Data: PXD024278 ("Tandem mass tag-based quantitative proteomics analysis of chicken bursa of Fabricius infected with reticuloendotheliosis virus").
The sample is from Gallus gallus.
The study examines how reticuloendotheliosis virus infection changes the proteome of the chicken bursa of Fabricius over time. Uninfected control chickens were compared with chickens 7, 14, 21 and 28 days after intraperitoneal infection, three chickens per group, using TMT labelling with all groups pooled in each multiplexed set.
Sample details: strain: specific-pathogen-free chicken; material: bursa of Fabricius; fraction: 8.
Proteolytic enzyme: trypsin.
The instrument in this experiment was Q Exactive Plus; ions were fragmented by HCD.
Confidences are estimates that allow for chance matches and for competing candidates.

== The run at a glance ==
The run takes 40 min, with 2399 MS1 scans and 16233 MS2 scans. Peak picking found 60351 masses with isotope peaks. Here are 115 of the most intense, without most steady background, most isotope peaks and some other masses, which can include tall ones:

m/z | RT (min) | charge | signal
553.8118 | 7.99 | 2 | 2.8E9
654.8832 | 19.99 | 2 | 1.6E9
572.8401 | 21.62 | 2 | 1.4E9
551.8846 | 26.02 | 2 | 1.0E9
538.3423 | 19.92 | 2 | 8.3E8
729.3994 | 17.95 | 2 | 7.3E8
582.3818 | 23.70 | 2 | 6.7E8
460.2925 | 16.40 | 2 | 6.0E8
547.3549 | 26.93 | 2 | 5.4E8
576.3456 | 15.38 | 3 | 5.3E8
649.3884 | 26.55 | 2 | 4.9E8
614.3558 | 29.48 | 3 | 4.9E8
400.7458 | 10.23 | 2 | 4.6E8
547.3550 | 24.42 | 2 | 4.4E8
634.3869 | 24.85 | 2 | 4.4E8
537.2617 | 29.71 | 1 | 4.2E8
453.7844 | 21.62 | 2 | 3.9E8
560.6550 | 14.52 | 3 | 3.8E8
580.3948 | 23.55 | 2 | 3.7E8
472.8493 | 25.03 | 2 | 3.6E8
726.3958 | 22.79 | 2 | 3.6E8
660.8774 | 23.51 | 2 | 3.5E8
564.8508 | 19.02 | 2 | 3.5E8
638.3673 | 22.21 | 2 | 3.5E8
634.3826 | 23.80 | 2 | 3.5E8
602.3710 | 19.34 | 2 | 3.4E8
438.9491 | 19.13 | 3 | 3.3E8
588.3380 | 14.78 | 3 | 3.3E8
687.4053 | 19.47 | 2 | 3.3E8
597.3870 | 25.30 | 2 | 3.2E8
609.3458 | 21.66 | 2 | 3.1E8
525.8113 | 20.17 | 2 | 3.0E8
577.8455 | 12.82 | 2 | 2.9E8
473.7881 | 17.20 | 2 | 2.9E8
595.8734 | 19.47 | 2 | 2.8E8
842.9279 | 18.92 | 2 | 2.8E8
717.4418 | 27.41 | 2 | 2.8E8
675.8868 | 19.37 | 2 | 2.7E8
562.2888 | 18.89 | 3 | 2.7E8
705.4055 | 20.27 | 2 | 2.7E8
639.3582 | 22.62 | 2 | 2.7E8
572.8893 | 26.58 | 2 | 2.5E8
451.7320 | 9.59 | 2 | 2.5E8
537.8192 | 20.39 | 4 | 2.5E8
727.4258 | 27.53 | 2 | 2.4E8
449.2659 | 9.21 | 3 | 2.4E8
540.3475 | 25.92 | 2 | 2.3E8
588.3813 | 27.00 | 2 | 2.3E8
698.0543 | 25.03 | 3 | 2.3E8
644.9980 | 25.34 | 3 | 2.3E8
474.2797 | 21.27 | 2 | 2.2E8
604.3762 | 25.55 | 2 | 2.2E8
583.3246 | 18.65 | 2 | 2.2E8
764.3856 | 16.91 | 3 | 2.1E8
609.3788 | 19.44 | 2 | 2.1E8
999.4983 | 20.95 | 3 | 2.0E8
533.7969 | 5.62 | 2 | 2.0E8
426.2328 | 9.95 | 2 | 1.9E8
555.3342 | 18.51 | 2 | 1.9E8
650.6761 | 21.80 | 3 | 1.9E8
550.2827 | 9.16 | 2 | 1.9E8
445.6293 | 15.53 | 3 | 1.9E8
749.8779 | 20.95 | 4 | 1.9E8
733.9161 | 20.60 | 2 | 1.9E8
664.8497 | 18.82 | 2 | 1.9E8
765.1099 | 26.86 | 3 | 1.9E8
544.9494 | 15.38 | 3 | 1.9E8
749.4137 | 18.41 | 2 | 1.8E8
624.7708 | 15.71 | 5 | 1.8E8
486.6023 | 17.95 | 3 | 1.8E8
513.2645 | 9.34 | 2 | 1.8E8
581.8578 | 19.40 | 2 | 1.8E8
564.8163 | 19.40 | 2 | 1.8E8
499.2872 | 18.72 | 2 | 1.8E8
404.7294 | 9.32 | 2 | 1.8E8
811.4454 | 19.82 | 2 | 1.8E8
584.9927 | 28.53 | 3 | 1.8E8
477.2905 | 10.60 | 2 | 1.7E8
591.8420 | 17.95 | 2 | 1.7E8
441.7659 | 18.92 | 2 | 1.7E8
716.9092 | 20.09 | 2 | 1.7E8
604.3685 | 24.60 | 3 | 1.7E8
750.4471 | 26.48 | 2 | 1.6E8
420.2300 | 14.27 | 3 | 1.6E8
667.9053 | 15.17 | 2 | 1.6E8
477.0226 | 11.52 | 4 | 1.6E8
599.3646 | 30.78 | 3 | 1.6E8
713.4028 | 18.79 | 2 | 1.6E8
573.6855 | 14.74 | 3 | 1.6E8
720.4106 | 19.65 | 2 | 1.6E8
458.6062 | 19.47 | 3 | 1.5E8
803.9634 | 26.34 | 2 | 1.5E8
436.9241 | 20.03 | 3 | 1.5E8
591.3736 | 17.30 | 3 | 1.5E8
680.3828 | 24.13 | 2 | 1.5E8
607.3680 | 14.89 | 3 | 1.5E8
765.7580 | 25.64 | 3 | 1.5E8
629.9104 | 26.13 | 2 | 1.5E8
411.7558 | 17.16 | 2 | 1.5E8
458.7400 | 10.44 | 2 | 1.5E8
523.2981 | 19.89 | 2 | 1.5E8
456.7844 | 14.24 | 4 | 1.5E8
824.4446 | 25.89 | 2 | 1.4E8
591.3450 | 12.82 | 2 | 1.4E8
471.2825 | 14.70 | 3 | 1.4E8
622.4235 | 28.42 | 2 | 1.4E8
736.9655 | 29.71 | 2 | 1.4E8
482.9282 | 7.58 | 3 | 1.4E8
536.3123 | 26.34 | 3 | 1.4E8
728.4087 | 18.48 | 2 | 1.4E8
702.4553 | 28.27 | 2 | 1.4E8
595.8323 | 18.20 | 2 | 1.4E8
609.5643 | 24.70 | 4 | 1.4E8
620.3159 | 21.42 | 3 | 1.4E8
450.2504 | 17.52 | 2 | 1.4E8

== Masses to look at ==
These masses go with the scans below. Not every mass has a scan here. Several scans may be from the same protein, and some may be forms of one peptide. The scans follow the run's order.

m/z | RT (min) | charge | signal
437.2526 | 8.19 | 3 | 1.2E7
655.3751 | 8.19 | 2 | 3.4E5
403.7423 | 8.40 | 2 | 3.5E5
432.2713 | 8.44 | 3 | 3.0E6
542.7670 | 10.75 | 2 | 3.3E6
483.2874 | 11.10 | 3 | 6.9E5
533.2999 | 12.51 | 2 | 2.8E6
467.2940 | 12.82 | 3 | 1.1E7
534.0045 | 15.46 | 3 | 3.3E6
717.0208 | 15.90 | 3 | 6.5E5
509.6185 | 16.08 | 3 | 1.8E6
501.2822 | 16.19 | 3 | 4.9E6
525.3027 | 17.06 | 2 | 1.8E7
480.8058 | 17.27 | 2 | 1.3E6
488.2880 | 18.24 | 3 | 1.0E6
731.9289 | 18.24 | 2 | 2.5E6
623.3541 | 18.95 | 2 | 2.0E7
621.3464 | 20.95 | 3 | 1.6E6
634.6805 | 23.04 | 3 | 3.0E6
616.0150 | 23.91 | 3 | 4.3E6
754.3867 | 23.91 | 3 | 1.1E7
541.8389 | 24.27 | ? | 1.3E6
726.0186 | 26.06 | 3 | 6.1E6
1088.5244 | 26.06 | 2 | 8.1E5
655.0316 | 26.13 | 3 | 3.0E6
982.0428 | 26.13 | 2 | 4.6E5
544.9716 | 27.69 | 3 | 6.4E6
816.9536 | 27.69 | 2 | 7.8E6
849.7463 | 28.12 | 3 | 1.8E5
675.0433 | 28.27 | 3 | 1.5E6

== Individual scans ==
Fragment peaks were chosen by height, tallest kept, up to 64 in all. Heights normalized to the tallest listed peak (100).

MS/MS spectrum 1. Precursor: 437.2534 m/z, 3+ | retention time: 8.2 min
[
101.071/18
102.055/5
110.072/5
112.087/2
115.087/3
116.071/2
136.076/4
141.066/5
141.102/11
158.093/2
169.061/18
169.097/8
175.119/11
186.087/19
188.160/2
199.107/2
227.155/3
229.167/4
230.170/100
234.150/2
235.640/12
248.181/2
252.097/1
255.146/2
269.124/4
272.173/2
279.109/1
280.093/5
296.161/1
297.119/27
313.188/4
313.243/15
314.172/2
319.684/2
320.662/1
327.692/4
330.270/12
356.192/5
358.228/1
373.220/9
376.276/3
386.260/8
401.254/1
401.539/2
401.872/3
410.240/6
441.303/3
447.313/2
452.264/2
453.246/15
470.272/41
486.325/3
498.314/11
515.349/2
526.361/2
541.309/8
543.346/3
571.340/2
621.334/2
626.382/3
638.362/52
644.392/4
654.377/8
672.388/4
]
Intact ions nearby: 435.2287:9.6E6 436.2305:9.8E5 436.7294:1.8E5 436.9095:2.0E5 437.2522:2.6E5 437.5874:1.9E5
Assigned peaks: 175.119 is y1 +R | 373.220 is y3 +PT | 470.272 is y4 +P | 235.640 is y4^2 | 541.309 is y5 +A | 638.362 is y6 +P | 319.684 is y6^2 | 498.314 is y7^2 +K[+229.1629] | 672.388 is b4 | 158.093 is y1-NH3 | 356.192 is y3-NH3 | 452.264 is y4-H2O | 453.246 is y4-NH3 | 621.334 is y6-NH3 | 169.061 is b2-H2O | 297.119 is b3-H2O | 654.377 is b4-H2O | 327.692 is b4-H2O^2 | 102.055 is a1 | 644.392 is a4 | 141.102 is PA-CO internal | 169.097 is PA internal | 186.087 is GQ internal | 199.107 is PT internal | 296.161 is PPT internal | 486.325 is QK[+229.1629] internal | 543.346 is GQK[+229.1629] internal | 101.071 is imm(Q) | 112.087 is imm(R-NH3) | 230.170 is intact tag
Proposed peptides:
  EGQK[+229.1629]PAPPTR (high)

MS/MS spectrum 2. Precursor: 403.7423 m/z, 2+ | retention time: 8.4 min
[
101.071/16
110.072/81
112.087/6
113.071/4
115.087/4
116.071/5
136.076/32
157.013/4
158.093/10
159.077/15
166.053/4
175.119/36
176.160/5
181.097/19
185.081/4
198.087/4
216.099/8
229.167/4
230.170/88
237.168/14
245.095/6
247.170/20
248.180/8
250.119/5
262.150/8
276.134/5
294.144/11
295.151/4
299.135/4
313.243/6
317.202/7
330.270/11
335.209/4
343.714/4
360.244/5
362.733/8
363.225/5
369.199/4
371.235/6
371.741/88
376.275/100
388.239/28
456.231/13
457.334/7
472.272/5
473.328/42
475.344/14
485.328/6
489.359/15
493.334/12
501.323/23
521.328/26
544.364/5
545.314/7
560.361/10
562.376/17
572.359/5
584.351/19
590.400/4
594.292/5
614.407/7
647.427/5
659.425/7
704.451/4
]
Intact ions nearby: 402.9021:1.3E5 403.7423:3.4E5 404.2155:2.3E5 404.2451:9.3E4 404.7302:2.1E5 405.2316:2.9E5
Assigned peaks: nothing assigned
Proposed peptides: no confident match

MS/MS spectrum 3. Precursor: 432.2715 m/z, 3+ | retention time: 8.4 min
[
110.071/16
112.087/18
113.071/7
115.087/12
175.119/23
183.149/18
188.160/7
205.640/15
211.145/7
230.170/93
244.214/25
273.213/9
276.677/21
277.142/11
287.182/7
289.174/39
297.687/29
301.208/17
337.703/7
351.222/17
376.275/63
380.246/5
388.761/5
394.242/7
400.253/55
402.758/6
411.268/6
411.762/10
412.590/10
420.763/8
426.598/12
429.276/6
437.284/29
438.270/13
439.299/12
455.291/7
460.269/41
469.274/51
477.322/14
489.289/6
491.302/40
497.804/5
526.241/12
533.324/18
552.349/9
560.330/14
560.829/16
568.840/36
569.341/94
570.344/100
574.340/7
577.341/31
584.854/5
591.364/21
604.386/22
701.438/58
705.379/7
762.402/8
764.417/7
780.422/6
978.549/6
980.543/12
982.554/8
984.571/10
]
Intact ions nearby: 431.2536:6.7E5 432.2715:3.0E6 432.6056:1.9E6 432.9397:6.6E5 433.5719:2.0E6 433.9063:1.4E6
Assigned peaks: 376.275 is y1 +K[+229.1629] | 491.302 is y2 +D | 604.386 is y3 +L | 701.438 is y4 +P | 351.222 is y4^2 | 429.276 is y5^2 +R | 497.804 is y6^2 +H | 301.208 is b1 +[+229.1629]-A | 438.270 is b2 +H | 297.687 is b3^2 +R | 402.758 is b5^2 +PL | 460.269 is b6^2 +D | 420.763 is y5-NH3^2 | 489.289 is y6-NH3^2 | 577.341 is b3-NH3 | 289.174 is b3-NH3^2 | 337.703 is b4-NH3^2 | 394.242 is b5-NH3^2 | 273.213 is a1 | 426.598 is prec-NH3^3 | 110.071 is imm(H) | 112.087 is imm(R-NH3) | 230.170 is intact tag
Proposed peptides:
  [+229.1629]-AHRPLDK[+229.1629] (high)

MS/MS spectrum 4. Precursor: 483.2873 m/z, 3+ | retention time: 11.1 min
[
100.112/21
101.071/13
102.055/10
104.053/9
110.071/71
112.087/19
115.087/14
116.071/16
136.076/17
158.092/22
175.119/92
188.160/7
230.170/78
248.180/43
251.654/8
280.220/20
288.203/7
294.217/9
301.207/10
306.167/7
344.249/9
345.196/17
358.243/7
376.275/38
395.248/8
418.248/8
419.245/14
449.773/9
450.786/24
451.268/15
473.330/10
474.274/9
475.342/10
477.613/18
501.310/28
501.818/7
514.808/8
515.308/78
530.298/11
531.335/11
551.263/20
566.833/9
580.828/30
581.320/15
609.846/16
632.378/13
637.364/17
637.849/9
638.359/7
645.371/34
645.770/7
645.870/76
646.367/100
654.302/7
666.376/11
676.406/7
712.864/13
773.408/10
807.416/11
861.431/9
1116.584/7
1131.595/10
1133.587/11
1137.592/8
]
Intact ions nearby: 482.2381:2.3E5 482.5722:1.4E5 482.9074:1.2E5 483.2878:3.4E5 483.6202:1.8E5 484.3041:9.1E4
Assigned peaks: 175.119 is y1 +R | 288.203 is y2 +L | 419.245 is y3 +M | 861.431 is y7 | 294.217 is b1^2 +[+229.1629]-K[+229.1629] | 358.243 is b2^2 +Q | 450.786 is b4^2 +QG | 515.308 is b5^2 +E | 580.828 is b6^2 +M | 637.364 is b7^2 +L | 158.092 is y1-NH3 | 477.613 is prec-NH3^3 | 101.071 is imm(Q) | 102.055 is imm(E) | 104.053 is imm(M) | 112.087 is imm(R-NH3) | 230.170 is intact tag
Proposed peptides:
  [+229.1629]-K[+229.1629]QQGEMLR (high)

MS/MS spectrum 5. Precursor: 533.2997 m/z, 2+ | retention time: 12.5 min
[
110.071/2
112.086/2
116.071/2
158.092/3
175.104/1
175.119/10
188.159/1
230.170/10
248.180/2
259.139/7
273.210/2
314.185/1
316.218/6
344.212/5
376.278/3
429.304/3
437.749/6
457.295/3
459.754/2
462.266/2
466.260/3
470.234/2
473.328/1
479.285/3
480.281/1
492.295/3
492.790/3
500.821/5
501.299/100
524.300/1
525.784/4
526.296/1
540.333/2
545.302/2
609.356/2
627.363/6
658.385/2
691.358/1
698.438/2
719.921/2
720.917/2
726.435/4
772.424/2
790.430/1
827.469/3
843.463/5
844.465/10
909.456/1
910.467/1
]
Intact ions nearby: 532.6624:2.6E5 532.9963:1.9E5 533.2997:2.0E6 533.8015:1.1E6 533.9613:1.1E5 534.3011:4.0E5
Assigned peaks: 175.119 is y1 +R | 462.266 is y4 +SVT | 344.212 is b1 +[+229.1629]-N | 457.295 is b2 +L | 691.358 is b4 +M[+15.9949]S | 790.430 is b5 +V | 158.092 is y1-NH3 | 259.139 is y2-NH3 | 545.302 is y5-CH4SO | 658.385 is y6-CH4SO | 540.333 is b3-CH4SO | 627.363 is b4-CH4SO | 726.435 is b5-CH4SO | 772.424 is b5-H2O | 316.218 is a1 | 429.304 is a2 | 501.299 is prec-CH4SO^2 | 112.086 is imm(R-NH3) | 230.170 is intact tag
Proposed peptides:
  [+229.1629]-NLM[+15.9949]SVTR (high)

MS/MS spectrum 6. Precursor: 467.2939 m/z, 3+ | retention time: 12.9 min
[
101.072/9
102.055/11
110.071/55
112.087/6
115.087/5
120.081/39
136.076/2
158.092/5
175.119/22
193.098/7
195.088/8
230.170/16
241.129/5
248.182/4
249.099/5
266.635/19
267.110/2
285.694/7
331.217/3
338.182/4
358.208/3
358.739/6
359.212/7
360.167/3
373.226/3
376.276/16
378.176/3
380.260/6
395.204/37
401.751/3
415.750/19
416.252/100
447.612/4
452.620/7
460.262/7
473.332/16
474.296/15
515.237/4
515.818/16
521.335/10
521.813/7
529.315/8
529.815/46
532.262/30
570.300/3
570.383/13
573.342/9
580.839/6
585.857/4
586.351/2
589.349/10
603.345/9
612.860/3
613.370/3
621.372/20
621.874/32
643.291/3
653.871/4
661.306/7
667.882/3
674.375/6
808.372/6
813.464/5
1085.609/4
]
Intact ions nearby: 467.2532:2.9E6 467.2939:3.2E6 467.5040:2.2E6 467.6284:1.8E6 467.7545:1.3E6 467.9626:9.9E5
Assigned peaks: 376.276 is y1 +K[+229.1629] | 473.332 is y2 +P | 570.383 is y3 +P | 285.694 is y3^2 | 521.335 is y7^2 | 359.212 is b1 +[+229.1629]-E | 460.262 is b2 +T | 573.342 is b3 +I | 415.750 is b5^2 +TR | 813.464 is b5-NH3 | 331.217 is a1 | 102.055 is imm(E) | 112.087 is imm(R-NH3) | 230.170 is intact tag
Proposed peptides:
  [+229.1629]-ETITRPPK[+229.1629] (fairly high)

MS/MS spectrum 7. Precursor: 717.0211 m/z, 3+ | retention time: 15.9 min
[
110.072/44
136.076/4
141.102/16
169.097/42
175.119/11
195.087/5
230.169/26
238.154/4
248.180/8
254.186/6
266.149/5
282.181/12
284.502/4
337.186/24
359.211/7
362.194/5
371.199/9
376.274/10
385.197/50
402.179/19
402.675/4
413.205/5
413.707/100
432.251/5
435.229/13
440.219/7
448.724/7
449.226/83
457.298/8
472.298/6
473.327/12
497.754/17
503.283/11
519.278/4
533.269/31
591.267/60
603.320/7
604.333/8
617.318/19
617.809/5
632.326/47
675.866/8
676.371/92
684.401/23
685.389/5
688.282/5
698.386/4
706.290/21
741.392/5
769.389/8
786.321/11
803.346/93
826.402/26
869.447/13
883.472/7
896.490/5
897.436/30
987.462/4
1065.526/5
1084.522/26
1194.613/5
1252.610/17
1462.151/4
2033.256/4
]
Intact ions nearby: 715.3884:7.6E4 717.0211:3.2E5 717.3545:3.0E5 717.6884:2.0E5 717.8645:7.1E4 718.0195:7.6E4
Assigned peaks: 175.119 is y1 +R | 591.267 is y6 | 706.290 is y7 +N[+0.9840] | 803.346 is y8 +P | 402.179 is y8^2 | 987.462 is y10 +AI | 1084.522 is y11 +P | 1252.610 is y13 +PA | 432.251 is b2 +[+229.1629]-AM | 503.283 is b3 +A | 632.326 is b4 +E | 769.389 is b5 +H | 385.197 is b5^2 | 826.402 is b6 +G | 413.707 is b6^2 | 897.436 is b7 +A | 449.226 is b7^2 | 497.754 is b8^2 +P | 1065.526 is b9 +A | 533.269 is b9^2 | 617.318 is b11^2 +PA | 786.321 is y8-NH3 | 440.219 is b7-H2O^2 | 604.333 is a4 | 741.392 is a5 | 869.447 is a7 | 141.102 is AP-CO internal | 169.097 is AP internal | 195.087 is HG internal | 266.149 is PAP internal | 282.181 is PAI internal | 337.186 is APAP internal | 110.072 is imm(H) | 230.169 is intact tag
Proposed peptides:
  [+229.1629]-AMAEHGAPAPAIPN[+0.9840]GGC[+57.0215]AAR (high)

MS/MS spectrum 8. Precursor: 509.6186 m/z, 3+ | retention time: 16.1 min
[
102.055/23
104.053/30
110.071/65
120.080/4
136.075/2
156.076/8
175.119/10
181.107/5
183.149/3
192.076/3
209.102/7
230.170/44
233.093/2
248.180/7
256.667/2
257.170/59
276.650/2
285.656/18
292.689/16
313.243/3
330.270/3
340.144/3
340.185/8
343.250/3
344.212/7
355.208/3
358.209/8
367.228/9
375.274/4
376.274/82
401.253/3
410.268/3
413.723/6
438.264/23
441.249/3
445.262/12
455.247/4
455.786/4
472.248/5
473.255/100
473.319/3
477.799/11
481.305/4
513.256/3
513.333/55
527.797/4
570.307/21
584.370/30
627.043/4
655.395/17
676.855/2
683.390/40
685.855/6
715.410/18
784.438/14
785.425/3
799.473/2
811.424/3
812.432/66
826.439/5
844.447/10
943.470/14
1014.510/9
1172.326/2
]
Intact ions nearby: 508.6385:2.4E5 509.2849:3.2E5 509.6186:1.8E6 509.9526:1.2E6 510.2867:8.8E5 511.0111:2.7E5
Assigned peaks: 376.274 is y1 +K[+229.1629] | 513.333 is y2 +H | 257.170 is y2^2 | 584.370 is y3 +A | 292.689 is y3^2 | 715.410 is y4 +M | 358.209 is y4^2 | 844.447 is y5 +E | 527.797 is y7^2 +PL | 344.212 is b2 +[+229.1629]-GG | 473.255 is b3 +E | 570.307 is b4 +P | 683.390 is b5 +L | 812.432 is b6 +E | 943.470 is b7 +M | 1014.510 is b8 +A | 826.439 is y5-H2O | 413.723 is y5-H2O^2 | 455.247 is b3-H2O | 445.262 is a3 | 655.395 is a5 | 784.438 is a6 | 181.107 is AH-CO internal | 209.102 is AH internal | 340.144 is MAH internal | 340.185 is EPL internal | 102.055 is imm(E) | 104.053 is imm(M) | 110.071 is imm(H) | 230.170 is intact tag
Proposed peptides:
  [+229.1629]-GGEPLEMAHK[+229.1629] (high)

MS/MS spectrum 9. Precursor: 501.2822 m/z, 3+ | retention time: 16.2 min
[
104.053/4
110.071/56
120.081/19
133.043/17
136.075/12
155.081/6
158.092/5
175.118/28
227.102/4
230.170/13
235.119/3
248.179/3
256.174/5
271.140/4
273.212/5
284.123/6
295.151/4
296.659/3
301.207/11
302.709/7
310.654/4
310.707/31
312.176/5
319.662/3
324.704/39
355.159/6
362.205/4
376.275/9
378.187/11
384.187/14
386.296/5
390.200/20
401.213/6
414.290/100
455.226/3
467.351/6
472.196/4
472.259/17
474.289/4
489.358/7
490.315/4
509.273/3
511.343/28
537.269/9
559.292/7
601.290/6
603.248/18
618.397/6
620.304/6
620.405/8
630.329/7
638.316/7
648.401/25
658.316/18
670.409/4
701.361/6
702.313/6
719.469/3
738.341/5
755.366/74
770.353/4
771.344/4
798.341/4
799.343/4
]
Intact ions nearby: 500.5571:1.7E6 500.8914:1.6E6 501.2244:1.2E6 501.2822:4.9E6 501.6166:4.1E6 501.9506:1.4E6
Assigned peaks: 175.118 is y1 +R | 401.213 is y3 +PE | 601.290 is y5 +EA | 658.316 is y6 +G | 755.366 is y7 +P | 378.187 is y7^2 | 301.207 is b1 +[+229.1629]-A | 414.290 is b2 +L | 511.343 is b3 +P | 648.401 is b4 +H | 324.704 is b4^2 | 158.092 is y1-NH3 | 384.187 is y3-NH3 | 455.226 is y4-NH3 | 738.341 is y7-NH3 | 273.212 is a1 | 386.296 is a2 | 620.405 is a4 | 155.081 is PG internal | 227.102 is PE internal | 235.119 is PH internal | 284.123 is PGE internal | 355.159 is PGEA internal | 110.071 is imm(H) | 230.170 is intact tag
Proposed peptides:
  [+229.1629]-ALPHVPGEAPER (high)

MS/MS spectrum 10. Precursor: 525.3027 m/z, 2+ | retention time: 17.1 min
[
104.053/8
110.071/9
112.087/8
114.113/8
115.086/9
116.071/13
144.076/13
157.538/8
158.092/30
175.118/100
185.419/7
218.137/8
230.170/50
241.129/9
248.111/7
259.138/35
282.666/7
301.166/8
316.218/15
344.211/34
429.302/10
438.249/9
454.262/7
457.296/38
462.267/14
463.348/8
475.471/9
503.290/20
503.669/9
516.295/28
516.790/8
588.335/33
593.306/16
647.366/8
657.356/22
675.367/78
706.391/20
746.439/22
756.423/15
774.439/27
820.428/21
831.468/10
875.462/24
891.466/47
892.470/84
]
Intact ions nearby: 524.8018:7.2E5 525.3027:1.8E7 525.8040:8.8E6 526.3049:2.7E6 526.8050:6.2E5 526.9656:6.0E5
Relative to scan 5, the neutral mass is about 15.99 Da lighter. The peaks in common include that scan's b1, b2, y1 and y4. Shifted by that mass: scan 5's b4 to 675.367, b5 to 774.439.
Assigned peaks: 175.118 is y1 +R | 462.267 is y4 +SVT | 593.306 is y5 +M | 706.391 is y6 +L | 344.211 is b1 +[+229.1629]-N | 457.296 is b2 +L | 588.335 is b3 +M | 675.367 is b4 +S | 774.439 is b5 +V | 158.092 is y1-NH3 | 259.138 is y2-NH3 | 657.356 is b4-H2O | 756.423 is b5-H2O | 316.218 is a1 | 429.302 is a2 | 746.439 is a5 | 516.295 is prec-H2O^2 | 516.790 is prec-NH3^2 | 104.053 is imm(M) | 112.087 is imm(R-NH3) | 230.170 is intact tag
Proposed peptides:
  [+229.1629]-NLMSVTR (high)

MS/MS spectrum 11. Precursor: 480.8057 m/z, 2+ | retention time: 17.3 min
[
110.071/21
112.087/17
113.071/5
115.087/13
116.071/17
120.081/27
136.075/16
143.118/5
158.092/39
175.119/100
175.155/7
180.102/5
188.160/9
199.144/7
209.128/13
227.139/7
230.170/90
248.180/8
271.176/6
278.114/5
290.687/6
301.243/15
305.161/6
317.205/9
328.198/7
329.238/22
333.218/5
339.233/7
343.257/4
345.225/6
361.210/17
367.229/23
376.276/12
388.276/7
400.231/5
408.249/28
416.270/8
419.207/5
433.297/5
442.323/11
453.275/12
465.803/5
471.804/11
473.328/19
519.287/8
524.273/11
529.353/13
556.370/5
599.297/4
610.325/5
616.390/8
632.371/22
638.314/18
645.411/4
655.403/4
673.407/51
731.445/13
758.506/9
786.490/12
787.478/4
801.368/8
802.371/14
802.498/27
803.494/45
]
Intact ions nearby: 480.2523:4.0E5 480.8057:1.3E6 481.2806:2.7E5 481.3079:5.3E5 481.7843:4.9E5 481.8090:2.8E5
Assigned peaks: 175.119 is y1 +R | 345.225 is y3 +GL | 519.287 is y5 +SS | 632.371 is y6 +L | 329.238 is b1 +[+229.1629]-V | 442.323 is b2 +L | 529.353 is b3 +S | 616.390 is b4 +S | 673.407 is b5 +G | 786.490 is b6 +L | 158.092 is y1-NH3 | 271.176 is y2-NH3 | 328.198 is y3-NH3 | 301.243 is a1 | 645.411 is a5 | 471.804 is prec-H2O^2 | 112.087 is imm(R-NH3) | 230.170 is intact tag
Proposed peptides:
  [+229.1629]-VLSSGLR (high)

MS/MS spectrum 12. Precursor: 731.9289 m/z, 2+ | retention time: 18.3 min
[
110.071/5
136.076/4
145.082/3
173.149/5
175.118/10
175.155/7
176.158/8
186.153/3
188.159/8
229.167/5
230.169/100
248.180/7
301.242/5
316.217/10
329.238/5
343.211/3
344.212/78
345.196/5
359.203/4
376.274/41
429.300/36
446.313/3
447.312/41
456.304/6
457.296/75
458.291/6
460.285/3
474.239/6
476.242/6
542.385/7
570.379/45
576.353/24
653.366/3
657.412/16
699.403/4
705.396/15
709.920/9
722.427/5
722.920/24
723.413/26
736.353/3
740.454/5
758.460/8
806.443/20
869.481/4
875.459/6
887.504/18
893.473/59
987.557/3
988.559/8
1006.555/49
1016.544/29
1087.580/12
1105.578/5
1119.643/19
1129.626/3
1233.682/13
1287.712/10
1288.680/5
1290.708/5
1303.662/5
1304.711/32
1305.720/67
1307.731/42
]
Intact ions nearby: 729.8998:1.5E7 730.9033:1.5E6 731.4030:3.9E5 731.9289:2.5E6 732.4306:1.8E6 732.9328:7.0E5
Assigned peaks: 376.274 is y1 +K[+229.1629] | 447.312 is y2 +A | 576.353 is y3 +E | 705.396 is y4 +E | 806.443 is y5 +T | 893.473 is y6 +S | 1006.555 is y7 +I | 1119.643 is y8 +I | 344.212 is b1 +[+229.1629]-N | 457.296 is b2 +I | 570.379 is b3 +I | 657.412 is b4 +S | 758.460 is b5 +T | 887.504 is b6 +E | 1016.544 is b7 +E | 1087.580 is b8 +A | 875.459 is y6-H2O | 740.454 is b5-H2O | 316.217 is a1 | 429.300 is a2 | 542.385 is a3 | 722.920 is prec-H2O^2 | 723.413 is prec-NH3^2 | 230.169 is intact tag
Proposed peptides:
  [+229.1629]-NIISTEEAK[+229.1629] (high)

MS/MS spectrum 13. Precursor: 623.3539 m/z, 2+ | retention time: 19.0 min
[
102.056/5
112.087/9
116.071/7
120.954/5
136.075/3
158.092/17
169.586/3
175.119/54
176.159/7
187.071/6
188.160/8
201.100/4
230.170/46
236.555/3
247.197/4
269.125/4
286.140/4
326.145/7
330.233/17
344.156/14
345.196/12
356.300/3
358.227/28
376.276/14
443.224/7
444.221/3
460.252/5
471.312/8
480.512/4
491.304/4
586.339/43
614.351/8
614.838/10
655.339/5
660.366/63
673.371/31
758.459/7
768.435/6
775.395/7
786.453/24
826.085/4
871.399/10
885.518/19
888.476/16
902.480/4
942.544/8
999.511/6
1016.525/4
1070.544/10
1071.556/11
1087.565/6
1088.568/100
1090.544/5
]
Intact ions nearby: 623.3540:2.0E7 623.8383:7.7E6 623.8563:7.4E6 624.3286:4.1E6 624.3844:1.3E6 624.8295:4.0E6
Assigned peaks: 175.119 is y1 +R | 460.252 is y4 +VGE | 660.366 is y6 +SI | 775.395 is y7 +D | 888.476 is y8 +L | 358.227 is b1 +[+229.1629]-Q | 471.312 is b2 +L | 586.339 is b3 +D | 673.371 is b4 +S | 786.453 is b5 +I | 885.518 is b6 +V | 942.544 is b7 +G | 158.092 is y1-NH3 | 344.156 is y3-NH3 | 443.224 is y4-NH3 | 330.233 is a1 | 758.459 is a5 | 614.351 is prec-H2O^2 | 614.838 is prec-NH3^2 | 187.071 is GE internal | 286.140 is VGE internal | 102.056 is imm(E) | 112.087 is imm(R-NH3) | 230.170 is intact tag
Proposed peptides:
  [+229.1629]-QLDSIVGER (high)

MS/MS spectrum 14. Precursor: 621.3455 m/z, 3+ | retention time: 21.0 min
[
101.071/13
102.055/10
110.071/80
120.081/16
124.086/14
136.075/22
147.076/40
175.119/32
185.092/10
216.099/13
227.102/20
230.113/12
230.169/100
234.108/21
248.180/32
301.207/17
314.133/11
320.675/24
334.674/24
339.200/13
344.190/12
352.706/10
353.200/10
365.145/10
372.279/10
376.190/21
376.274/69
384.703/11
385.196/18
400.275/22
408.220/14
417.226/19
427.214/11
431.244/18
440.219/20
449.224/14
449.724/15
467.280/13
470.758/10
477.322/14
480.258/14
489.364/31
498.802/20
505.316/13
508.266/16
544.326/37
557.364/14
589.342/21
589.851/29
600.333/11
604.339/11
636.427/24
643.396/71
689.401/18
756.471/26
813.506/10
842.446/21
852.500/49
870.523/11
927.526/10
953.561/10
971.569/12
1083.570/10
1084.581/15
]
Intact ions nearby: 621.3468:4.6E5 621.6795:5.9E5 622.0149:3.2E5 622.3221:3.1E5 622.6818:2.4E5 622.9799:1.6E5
Assigned peaks: 376.274 is y1 +K[+229.1629] | 636.427 is y3 +FI | 852.500 is y5 +SE | 334.674 is b4^2 | 385.196 is b5^2 +T | 449.224 is b6^2 +Q | 467.280 is b3-CH4SO | 604.339 is b4-CH4SO | 376.190 is b5-H2O^2 | 440.219 is b6-H2O^2 | 480.258 is HTQI internal | 101.071 is imm(Q) | 102.055 is imm(E) | 110.071 is imm(H) | 120.081 is imm(F) | 230.169 is intact tag | 449.724 is b6^2 13C
Proposed peptides:
  [+229.1629]-GPM[+15.9949]HTQISEFIK[+229.1629] (high)

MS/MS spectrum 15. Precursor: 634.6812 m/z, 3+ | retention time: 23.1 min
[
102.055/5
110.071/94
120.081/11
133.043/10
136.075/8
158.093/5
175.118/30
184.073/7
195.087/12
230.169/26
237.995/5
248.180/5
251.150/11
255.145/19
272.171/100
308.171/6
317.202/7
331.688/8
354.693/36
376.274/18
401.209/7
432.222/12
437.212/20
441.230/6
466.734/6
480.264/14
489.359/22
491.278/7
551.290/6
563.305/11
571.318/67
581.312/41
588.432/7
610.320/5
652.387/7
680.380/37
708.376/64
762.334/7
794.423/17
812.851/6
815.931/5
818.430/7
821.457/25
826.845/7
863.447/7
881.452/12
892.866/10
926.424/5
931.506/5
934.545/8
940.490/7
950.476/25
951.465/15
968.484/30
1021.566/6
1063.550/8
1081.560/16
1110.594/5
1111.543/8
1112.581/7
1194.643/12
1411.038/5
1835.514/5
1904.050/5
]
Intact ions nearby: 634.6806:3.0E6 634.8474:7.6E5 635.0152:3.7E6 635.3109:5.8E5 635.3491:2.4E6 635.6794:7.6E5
Assigned peaks: 175.118 is y1 +R | 272.171 is y2 +P | 401.209 is y3 +E | 571.318 is y5 +GI | 708.376 is y6 +H | 354.693 is y6^2 | 821.457 is y7 +L | 934.545 is y8 +I | 1021.566 is y9 +S | 317.202 is b1 +[+229.1629]-S | 480.264 is b2 +Y | 581.312 is b3 +T | 680.380 is b4 +V | 794.423 is b5 +N | 881.452 is b6 +S | 968.484 is b7 +S | 1081.560 is b8 +I | 1194.643 is b9 +L | 815.931 is b13^2 | 158.093 is y1-NH3 | 255.145 is y2-NH3 | 563.305 is b3-H2O | 863.447 is b6-H2O | 950.476 is b7-H2O | 951.465 is b7-NH3 | 1063.550 is b8-H2O | 652.387 is a4 | 940.490 is a7 | 195.087 is HG internal | 251.150 is LH internal | 308.171 is LHG internal | 437.212 is HGIE internal | 102.055 is imm(E) | 110.071 is imm(H) | 136.075 is imm(Y) | 230.169 is intact tag
Proposed peptides:
  [+229.1629]-SYTVNSSILHGIEPR (high)

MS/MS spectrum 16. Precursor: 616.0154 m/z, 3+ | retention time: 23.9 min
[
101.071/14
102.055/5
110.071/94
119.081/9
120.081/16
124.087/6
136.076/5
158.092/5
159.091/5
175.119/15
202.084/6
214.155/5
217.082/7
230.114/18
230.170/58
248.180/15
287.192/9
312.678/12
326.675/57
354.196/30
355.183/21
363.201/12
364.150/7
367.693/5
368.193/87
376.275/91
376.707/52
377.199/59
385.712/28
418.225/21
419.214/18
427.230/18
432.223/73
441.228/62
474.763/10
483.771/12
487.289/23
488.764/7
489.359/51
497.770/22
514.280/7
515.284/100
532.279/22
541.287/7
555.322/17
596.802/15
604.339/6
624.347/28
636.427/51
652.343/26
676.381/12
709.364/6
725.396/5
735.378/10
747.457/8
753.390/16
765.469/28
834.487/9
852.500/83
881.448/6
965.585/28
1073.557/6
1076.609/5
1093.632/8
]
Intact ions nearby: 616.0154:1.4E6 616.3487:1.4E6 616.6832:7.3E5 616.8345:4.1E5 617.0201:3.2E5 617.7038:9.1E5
Relative to scan 14, this peptide measures about 15.99 Da lighter. The peaks in common include scan 14's y1, y3 and y5. Moved by the same mass, divided by the ion's charge: that scan's b4^2 to 326.675, b5^2 to 377.199, b6^2 to 441.228.
Assigned peaks: 376.275 is y1 +K[+229.1629] | 489.359 is y2 +I | 636.427 is y3 +F | 765.469 is y4 +E | 852.500 is y5 +S | 965.585 is y6 +I | 287.192 is b1 +[+229.1629]-G | 515.284 is b3 +PM | 652.343 is b4 +H | 326.675 is b4^2 | 753.390 is b5 +T | 377.199 is b5^2 | 881.448 is b6 +Q | 441.228 is b6^2 | 497.770 is b7^2 +I | 541.287 is b8^2 +S | 747.457 is y4-H2O | 834.487 is y5-H2O | 1076.609 is y7-NH3 | 735.378 is b5-H2O | 368.193 is b5-H2O^2 | 432.223 is b6-H2O^2 | 488.764 is b7-H2O^2 | 532.279 is b8-H2O^2 | 596.802 is b9-H2O^2 | 487.289 is a3 | 624.347 is a4 | 725.396 is a5 | 217.082 is SE internal | 230.114 is TQ internal | 364.150 is SEF internal | 101.071 is imm(Q) | 102.055 is imm(E) | 110.071 is imm(H) | 120.081 is imm(F) | 230.170 is intact tag
Proposed peptides:
  [+229.1629]-GPMHTQISEFIK[+229.1629] (high)

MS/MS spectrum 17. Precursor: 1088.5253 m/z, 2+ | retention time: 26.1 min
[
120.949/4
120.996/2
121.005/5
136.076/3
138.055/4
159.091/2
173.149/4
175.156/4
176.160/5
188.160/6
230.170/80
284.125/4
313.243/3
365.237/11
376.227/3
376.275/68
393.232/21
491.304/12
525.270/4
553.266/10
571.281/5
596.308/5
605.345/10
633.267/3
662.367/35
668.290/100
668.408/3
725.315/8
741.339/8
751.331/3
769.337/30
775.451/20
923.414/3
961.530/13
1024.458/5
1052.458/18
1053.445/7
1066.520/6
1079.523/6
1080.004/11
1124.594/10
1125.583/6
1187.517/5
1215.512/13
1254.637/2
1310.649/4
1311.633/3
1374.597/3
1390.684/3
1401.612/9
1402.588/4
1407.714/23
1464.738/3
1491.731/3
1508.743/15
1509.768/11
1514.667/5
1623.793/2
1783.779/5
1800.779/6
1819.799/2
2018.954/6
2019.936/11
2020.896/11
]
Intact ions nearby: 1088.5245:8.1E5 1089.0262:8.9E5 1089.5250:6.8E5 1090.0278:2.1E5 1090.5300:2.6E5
Assigned peaks: 376.275 is y1 +K[+229.1629] | 491.304 is y2 +D | 605.345 is y3 +N | 662.367 is y4 +G | 775.451 is y5 +L | 961.530 is y6 +W | 1124.594 is y7 +Y | 1310.649 is y9 +GE | 1407.714 is y10 +P | 1508.743 is y11 +T | 1623.793 is y12 +D | 393.232 is b1 +[+229.1629]-Y | 553.266 is b2 +C[+57.0215] | 668.290 is b3 +D | 769.337 is b4 +T | 923.414 is b6 +PG | 1052.458 is b7 +E | 1215.512 is b8 +Y | 1401.612 is b9 +W | 1514.667 is b10 +L | 1800.779 is b13 +GND | 1390.684 is y10-NH3 | 1491.731 is y11-NH3 | 751.331 is b4-H2O | 365.237 is a1 | 525.270 is a2 | 741.339 is a4 | 1024.458 is a7 | 1187.517 is a8 | 1079.523 is prec-H2O^2 | 1080.004 is prec-NH3^2 | 284.125 is PGE internal | 633.267 is PGEYW internal | 136.076 is imm(Y) | 159.091 is imm(W) | 230.170 is intact tag
Proposed peptides:
  [+229.1629]-YC[+57.0215]DTPGEYWLGNDK[+229.1629] (high)

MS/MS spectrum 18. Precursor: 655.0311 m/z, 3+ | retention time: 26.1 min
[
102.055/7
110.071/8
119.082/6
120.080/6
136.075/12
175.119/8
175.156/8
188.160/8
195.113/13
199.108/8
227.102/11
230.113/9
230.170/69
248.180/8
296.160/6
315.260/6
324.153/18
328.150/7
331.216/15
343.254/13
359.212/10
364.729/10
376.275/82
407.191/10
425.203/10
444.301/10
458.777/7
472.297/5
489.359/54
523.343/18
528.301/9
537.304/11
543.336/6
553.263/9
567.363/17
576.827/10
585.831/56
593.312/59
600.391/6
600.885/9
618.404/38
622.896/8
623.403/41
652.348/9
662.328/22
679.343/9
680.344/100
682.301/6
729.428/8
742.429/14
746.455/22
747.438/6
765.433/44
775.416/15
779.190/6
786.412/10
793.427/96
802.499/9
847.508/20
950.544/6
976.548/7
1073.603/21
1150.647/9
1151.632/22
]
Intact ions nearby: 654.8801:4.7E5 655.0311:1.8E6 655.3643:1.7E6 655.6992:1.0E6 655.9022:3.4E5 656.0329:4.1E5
Assigned peaks: 376.275 is y1 +K[+229.1629] | 489.359 is y2 +L | 618.404 is y3 +E | 746.455 is y4 +Q | 847.508 is y5 +T | 976.548 is y6 +E | 1073.603 is y7 +P | 537.304 is y7^2 | 585.831 is y8^2 +P | 331.216 is b1 +[+229.1629]-T | 593.312 is b3 +FD | 680.344 is b4 +S | 793.427 is b5 +L | 600.391 is y3-H2O | 729.428 is y4-NH3 | 364.729 is y4-H2O^2 | 528.301 is y7-H2O^2 | 576.827 is y8-H2O^2 | 662.328 is b4-H2O | 775.416 is b5-H2O | 652.348 is a4 | 765.433 is a5 | 195.113 is PP internal | 199.108 is PE-CO internal | 227.102 is PE internal | 230.113 is TQ internal | 324.153 is PPE internal | 328.150 is PET internal | 425.203 is PPET internal | 553.263 is PPETQ internal | 682.301 is PPETQE internal | 102.055 is imm(E) | 120.080 is imm(F) | 230.170 is intact tag
Proposed peptides:
  [+229.1629]-TFDSLPPETQELK[+229.1629] (high)

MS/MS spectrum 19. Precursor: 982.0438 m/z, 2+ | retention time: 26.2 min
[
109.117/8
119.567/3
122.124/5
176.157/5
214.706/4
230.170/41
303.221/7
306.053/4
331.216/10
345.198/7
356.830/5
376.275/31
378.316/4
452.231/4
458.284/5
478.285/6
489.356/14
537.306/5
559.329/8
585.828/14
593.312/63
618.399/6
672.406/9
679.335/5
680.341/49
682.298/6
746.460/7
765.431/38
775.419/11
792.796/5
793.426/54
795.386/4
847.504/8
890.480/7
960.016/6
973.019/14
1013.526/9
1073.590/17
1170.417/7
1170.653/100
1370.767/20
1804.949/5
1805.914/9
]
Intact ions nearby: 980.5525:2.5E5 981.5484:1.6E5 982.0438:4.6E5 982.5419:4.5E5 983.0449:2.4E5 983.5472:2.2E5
The same neutral mass as scan 18, at another charge and at about the same time. Recurring here: scan 18's y1, y2, y3, y4, y5, y7, y7^2 and y8^2.
Assigned peaks: 376.275 is y1 +K[+229.1629] | 489.356 is y2 +L | 618.399 is y3 +E | 746.460 is y4 +Q | 847.504 is y5 +T | 1073.590 is y7 +PE | 537.306 is y7^2 | 1170.653 is y8 +P | 585.828 is y8^2 | 1370.767 is y10 +SL | 331.216 is b1 +[+229.1629]-T | 478.285 is b2 +F | 593.312 is b3 +D | 680.341 is b4 +S | 793.426 is b5 +L | 890.480 is b6 +P | 775.419 is b5-H2O | 303.221 is a1 | 765.431 is a5 | 973.019 is prec-H2O^2 | 682.298 is PPETQE internal | 230.170 is intact tag
Proposed peptides:
  [+229.1629]-TFDSLPPETQELK[+229.1629] (high)

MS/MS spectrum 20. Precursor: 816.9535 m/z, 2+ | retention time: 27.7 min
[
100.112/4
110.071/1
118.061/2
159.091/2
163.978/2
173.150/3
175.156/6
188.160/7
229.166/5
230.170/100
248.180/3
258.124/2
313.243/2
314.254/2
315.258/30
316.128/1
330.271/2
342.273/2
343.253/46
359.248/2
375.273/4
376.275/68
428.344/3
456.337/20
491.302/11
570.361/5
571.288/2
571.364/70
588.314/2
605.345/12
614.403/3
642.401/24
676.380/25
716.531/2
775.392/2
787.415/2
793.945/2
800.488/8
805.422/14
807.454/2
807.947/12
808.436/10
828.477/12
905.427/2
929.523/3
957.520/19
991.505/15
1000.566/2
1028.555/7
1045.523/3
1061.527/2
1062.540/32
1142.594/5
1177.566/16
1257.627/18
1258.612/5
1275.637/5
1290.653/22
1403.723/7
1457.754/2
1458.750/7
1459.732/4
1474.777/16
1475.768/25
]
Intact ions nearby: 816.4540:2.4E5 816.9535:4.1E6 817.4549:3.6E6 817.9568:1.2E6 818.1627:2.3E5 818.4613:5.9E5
Assigned peaks: 376.275 is y1 +K[+229.1629] | 491.302 is y2 +D | 605.345 is y3 +N | 676.380 is y4 +A | 805.422 is y5 +E | 991.505 is y6 +W | 1062.540 is y7 +A | 1177.566 is y8 +D | 1290.653 is y9 +L | 343.253 is b1 +[+229.1629]-I | 456.337 is b2 +L | 571.364 is b3 +D | 642.401 is b4 +A | 828.477 is b5 +W | 957.520 is b6 +E | 1028.555 is b7 +A | 1142.594 is b8 +N | 1257.627 is b9 +D | 359.248 is y1-NH3 | 588.314 is y3-NH3 | 787.415 is y5-H2O | 315.258 is a1 | 428.344 is a2 | 614.403 is a4 | 800.488 is a5 | 929.523 is a6 | 1000.566 is a7 | 807.947 is prec-H2O^2 | 808.436 is prec-NH3^2 | 258.124 is AW internal | 316.128 is WE internal | 159.091 is imm(W) | 230.170 is intact tag
Proposed peptides:
  [+229.1629]-ILDAWEANDK[+229.1629] (high)

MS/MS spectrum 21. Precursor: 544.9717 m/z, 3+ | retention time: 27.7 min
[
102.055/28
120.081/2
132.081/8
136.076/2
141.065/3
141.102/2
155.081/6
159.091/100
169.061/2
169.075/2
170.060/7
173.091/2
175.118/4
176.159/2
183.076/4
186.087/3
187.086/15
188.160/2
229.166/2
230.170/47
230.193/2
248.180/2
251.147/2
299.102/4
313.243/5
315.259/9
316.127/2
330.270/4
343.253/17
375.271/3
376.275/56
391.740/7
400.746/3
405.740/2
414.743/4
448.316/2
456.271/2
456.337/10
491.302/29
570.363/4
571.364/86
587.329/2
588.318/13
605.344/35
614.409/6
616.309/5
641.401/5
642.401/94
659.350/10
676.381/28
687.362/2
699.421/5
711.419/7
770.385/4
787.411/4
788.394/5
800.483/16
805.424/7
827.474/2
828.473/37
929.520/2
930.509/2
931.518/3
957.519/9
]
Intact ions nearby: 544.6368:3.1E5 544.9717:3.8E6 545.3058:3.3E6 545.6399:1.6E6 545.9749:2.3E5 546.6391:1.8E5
The same neutral mass as scan 20, in a different charge state and at about the same time. The peaks in common include scan 20's b4, b5, b6, y1, y2, y3, y4 and y5.
Assigned peaks: 376.275 is y1 +K[+229.1629] | 491.302 is y2 +D | 605.344 is y3 +N | 676.381 is y4 +A | 805.424 is y5 +E | 343.253 is b1 +[+229.1629]-I | 456.337 is b2 +L | 571.364 is b3 +D | 642.401 is b4 +A | 828.473 is b5 +W | 957.519 is b6 +E | 587.329 is y3-H2O | 588.318 is y3-NH3 | 659.350 is y4-NH3 | 787.411 is y5-H2O | 788.394 is y5-NH3 | 315.259 is a1 | 614.409 is a4 | 800.483 is a5 | 186.087 is AN internal | 316.127 is WE internal | 102.055 is imm(E) | 159.091 is imm(W) | 230.170 is intact tag
Proposed peptides:
  [+229.1629]-ILDAWEANDK[+229.1629] (high)

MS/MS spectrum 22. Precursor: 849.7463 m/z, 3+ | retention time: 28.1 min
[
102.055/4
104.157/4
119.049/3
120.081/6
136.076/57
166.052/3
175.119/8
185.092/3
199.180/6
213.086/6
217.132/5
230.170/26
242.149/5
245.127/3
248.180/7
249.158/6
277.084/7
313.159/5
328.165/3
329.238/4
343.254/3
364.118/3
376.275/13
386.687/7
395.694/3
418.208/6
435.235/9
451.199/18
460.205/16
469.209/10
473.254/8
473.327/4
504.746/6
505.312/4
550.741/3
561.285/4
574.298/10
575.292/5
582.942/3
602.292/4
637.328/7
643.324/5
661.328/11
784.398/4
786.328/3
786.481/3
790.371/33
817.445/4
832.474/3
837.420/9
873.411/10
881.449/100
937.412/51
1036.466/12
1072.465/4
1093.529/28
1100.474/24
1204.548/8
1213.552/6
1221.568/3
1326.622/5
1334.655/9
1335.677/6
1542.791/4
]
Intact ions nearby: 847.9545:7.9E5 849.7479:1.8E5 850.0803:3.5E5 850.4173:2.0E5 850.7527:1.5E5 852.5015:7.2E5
Assigned peaks: 175.119 is y1 +R | 435.235 is y3 +PY | 637.328 is y5 +TT | 784.398 is y6 +F | 881.449 is y7 +P | 1093.529 is y9 +PD | 1334.655 is y11 +IQ | 473.254 is b3 +[+229.1629]-GGE | 574.298 is b4 +T | 661.328 is b5 +S | 790.371 is b6 +E | 937.412 is b7 +M[+15.9949] | 1100.474 is b8 +Y | 1213.552 is b9 +I | 418.208 is y3-NH3 | 1204.548 is y10-NH3 | 602.292 is y10-H2O^2 | 643.324 is b5-H2O | 873.411 is b7-CH4SO | 185.092 is PD-CO internal | 213.086 is PD internal | 217.132 is PF-CO internal | 242.149 is IQ internal | 245.127 is PF internal | 277.084 is EM[+15.9949] internal | 364.118 is SEM[+15.9949] internal | 102.055 is imm(E) | 120.081 is imm(F) | 136.076 is imm(Y) | 230.170 is intact tag
Proposed peptides:
  [+229.1629]-GGETSEM[+15.9949]YIIQPDPFTTPYR (high)

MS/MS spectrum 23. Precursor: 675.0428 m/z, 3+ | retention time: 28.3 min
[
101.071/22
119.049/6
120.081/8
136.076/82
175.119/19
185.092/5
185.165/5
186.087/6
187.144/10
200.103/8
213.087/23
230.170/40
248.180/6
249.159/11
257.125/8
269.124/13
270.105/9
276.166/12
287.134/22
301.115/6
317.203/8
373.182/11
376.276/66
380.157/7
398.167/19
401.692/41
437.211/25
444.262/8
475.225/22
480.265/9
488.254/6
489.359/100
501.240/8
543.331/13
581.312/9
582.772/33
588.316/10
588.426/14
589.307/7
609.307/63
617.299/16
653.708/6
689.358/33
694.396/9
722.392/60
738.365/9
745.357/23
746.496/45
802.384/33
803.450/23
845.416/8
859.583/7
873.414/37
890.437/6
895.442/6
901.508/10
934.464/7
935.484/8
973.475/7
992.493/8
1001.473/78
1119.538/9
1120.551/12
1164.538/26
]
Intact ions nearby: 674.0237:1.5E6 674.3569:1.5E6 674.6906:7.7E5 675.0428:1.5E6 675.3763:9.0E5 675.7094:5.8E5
Assigned peaks: 376.276 is y1 +K[+229.1629] | 489.359 is y2 +L | 588.426 is y3 +V | 746.496 is y5 +AS | 859.583 is y6 +I | 488.254 is b2 +[+229.1629]-EE | 617.299 is b3 +E | 745.357 is b4 +Q | 802.384 is b5 +G | 873.414 is b6 +A | 1001.473 is b7 +Q | 1164.538 is b8 +Y | 589.307 is a3 | 845.416 is a6 | 973.475 is a7 | 186.087 is QG internal | 200.103 is AQ internal | 257.125 is QGA internal | 101.071 is imm(Q) | 136.076 is imm(Y) | 230.170 is intact tag
Proposed peptides:
  [+229.1629]-EEEQGAQYIASVLK[+229.1629] (high)

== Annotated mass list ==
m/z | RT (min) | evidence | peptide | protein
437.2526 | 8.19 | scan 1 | EGQK[+229.1629]PAPPTR | SCIN
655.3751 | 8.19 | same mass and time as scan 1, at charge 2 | EGQK[+229.1629]PAPPTR | SCIN
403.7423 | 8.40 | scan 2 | unlabelled | -
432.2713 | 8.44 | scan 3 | [+229.1629]-AHRPLDK[+229.1629] | FGB
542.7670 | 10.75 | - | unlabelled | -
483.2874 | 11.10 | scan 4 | [+229.1629]-K[+229.1629]QQGEMLR | ZNF318
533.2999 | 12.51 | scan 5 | [+229.1629]-NLM[+15.9949]SVTR | SCIN
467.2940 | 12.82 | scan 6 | [+229.1629]-ETITRPPK[+229.1629] | EFL1
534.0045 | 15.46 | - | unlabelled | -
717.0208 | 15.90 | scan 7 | [+229.1629]-AMAEHGAPAPAIPN[+0.9840]GGC[+57.0215]AAR | ADSS2
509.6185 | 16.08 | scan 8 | [+229.1629]-GGEPLEMAHK[+229.1629] | ATP7A
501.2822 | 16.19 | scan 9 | [+229.1629]-ALPHVPGEAPER | ADSS2
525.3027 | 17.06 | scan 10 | [+229.1629]-NLMSVTR | SCIN
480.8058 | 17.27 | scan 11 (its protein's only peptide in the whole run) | [+229.1629]-VLSSGLR | AADAT (rests on one peptide)
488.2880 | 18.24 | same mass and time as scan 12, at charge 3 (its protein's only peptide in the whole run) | [+229.1629]-NIISTEEAK[+229.1629] | C9orf78 (rests on one peptide)
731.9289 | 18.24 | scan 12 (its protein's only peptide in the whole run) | [+229.1629]-NIISTEEAK[+229.1629] | C9orf78 (rests on one peptide)
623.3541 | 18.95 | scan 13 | [+229.1629]-QLDSIVGER | KRT5 of Homo sapiens (or a close relative), a contaminant
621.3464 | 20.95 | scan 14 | [+229.1629]-GPM[+15.9949]HTQISEFIK[+229.1629] | PPP6R2
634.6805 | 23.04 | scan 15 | [+229.1629]-SYTVNSSILHGIEPR | PPP6R2
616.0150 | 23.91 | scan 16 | [+229.1629]-GPMHTQISEFIK[+229.1629] | PPP6R2
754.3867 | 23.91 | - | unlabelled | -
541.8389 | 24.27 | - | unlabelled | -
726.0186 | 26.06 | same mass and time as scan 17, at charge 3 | [+229.1629]-YC[+57.0215]DTPGEYWLGNDK[+229.1629] | FGB
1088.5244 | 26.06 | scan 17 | [+229.1629]-YC[+57.0215]DTPGEYWLGNDK[+229.1629] | FGB
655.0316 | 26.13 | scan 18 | [+229.1629]-TFDSLPPETQELK[+229.1629] | EFL1
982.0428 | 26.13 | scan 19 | [+229.1629]-TFDSLPPETQELK[+229.1629] | EFL1
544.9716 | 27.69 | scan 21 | [+229.1629]-ILDAWEANDK[+229.1629] | PPP6R2
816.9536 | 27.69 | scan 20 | [+229.1629]-ILDAWEANDK[+229.1629] | PPP6R2
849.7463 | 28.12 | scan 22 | [+229.1629]-GGETSEM[+15.9949]YIIQPDPFTTPYR | FGB
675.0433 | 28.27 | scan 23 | [+229.1629]-EEEQGAQYIASVLK[+229.1629] | SCIN

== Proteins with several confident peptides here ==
- Scans 1, 5, 10 and 23: 3 peptides of Scinderin (SCIN, Q5ZIV9). These scans cover residues 502-511, 518-524 and 561-574 of its 717 residues.
- Scans 3, 17 and 22: 3 peptides of Fibrinogen beta chain (FGB, Q02020). These scans cover residues 18-24, 222-241 and 288-301 of its 463 residues.
- Scans 6, 18 and 19: 2 peptides of Elongation factor-like GTPase 1 (EFL1, F1NZK8). These scans cover residues 384-396 and 697-704 of its 1139 residues.
- Scans 7 and 9: 2 peptides of Adenylosuccinate synthetase isozyme 2 (ADSS2, A0A1D5PL45). These scans cover residues 18-29 and 33-52 of its 484 residues.
- Scans 14, 15, 16, 20 and 21: 3 peptides of Protein phosphatase 6 regulatory subunit 2 (PPP6R2, A0A8V0XL34). These scans cover residues 297-311, 454-463 and 492-503 of its 937 residues.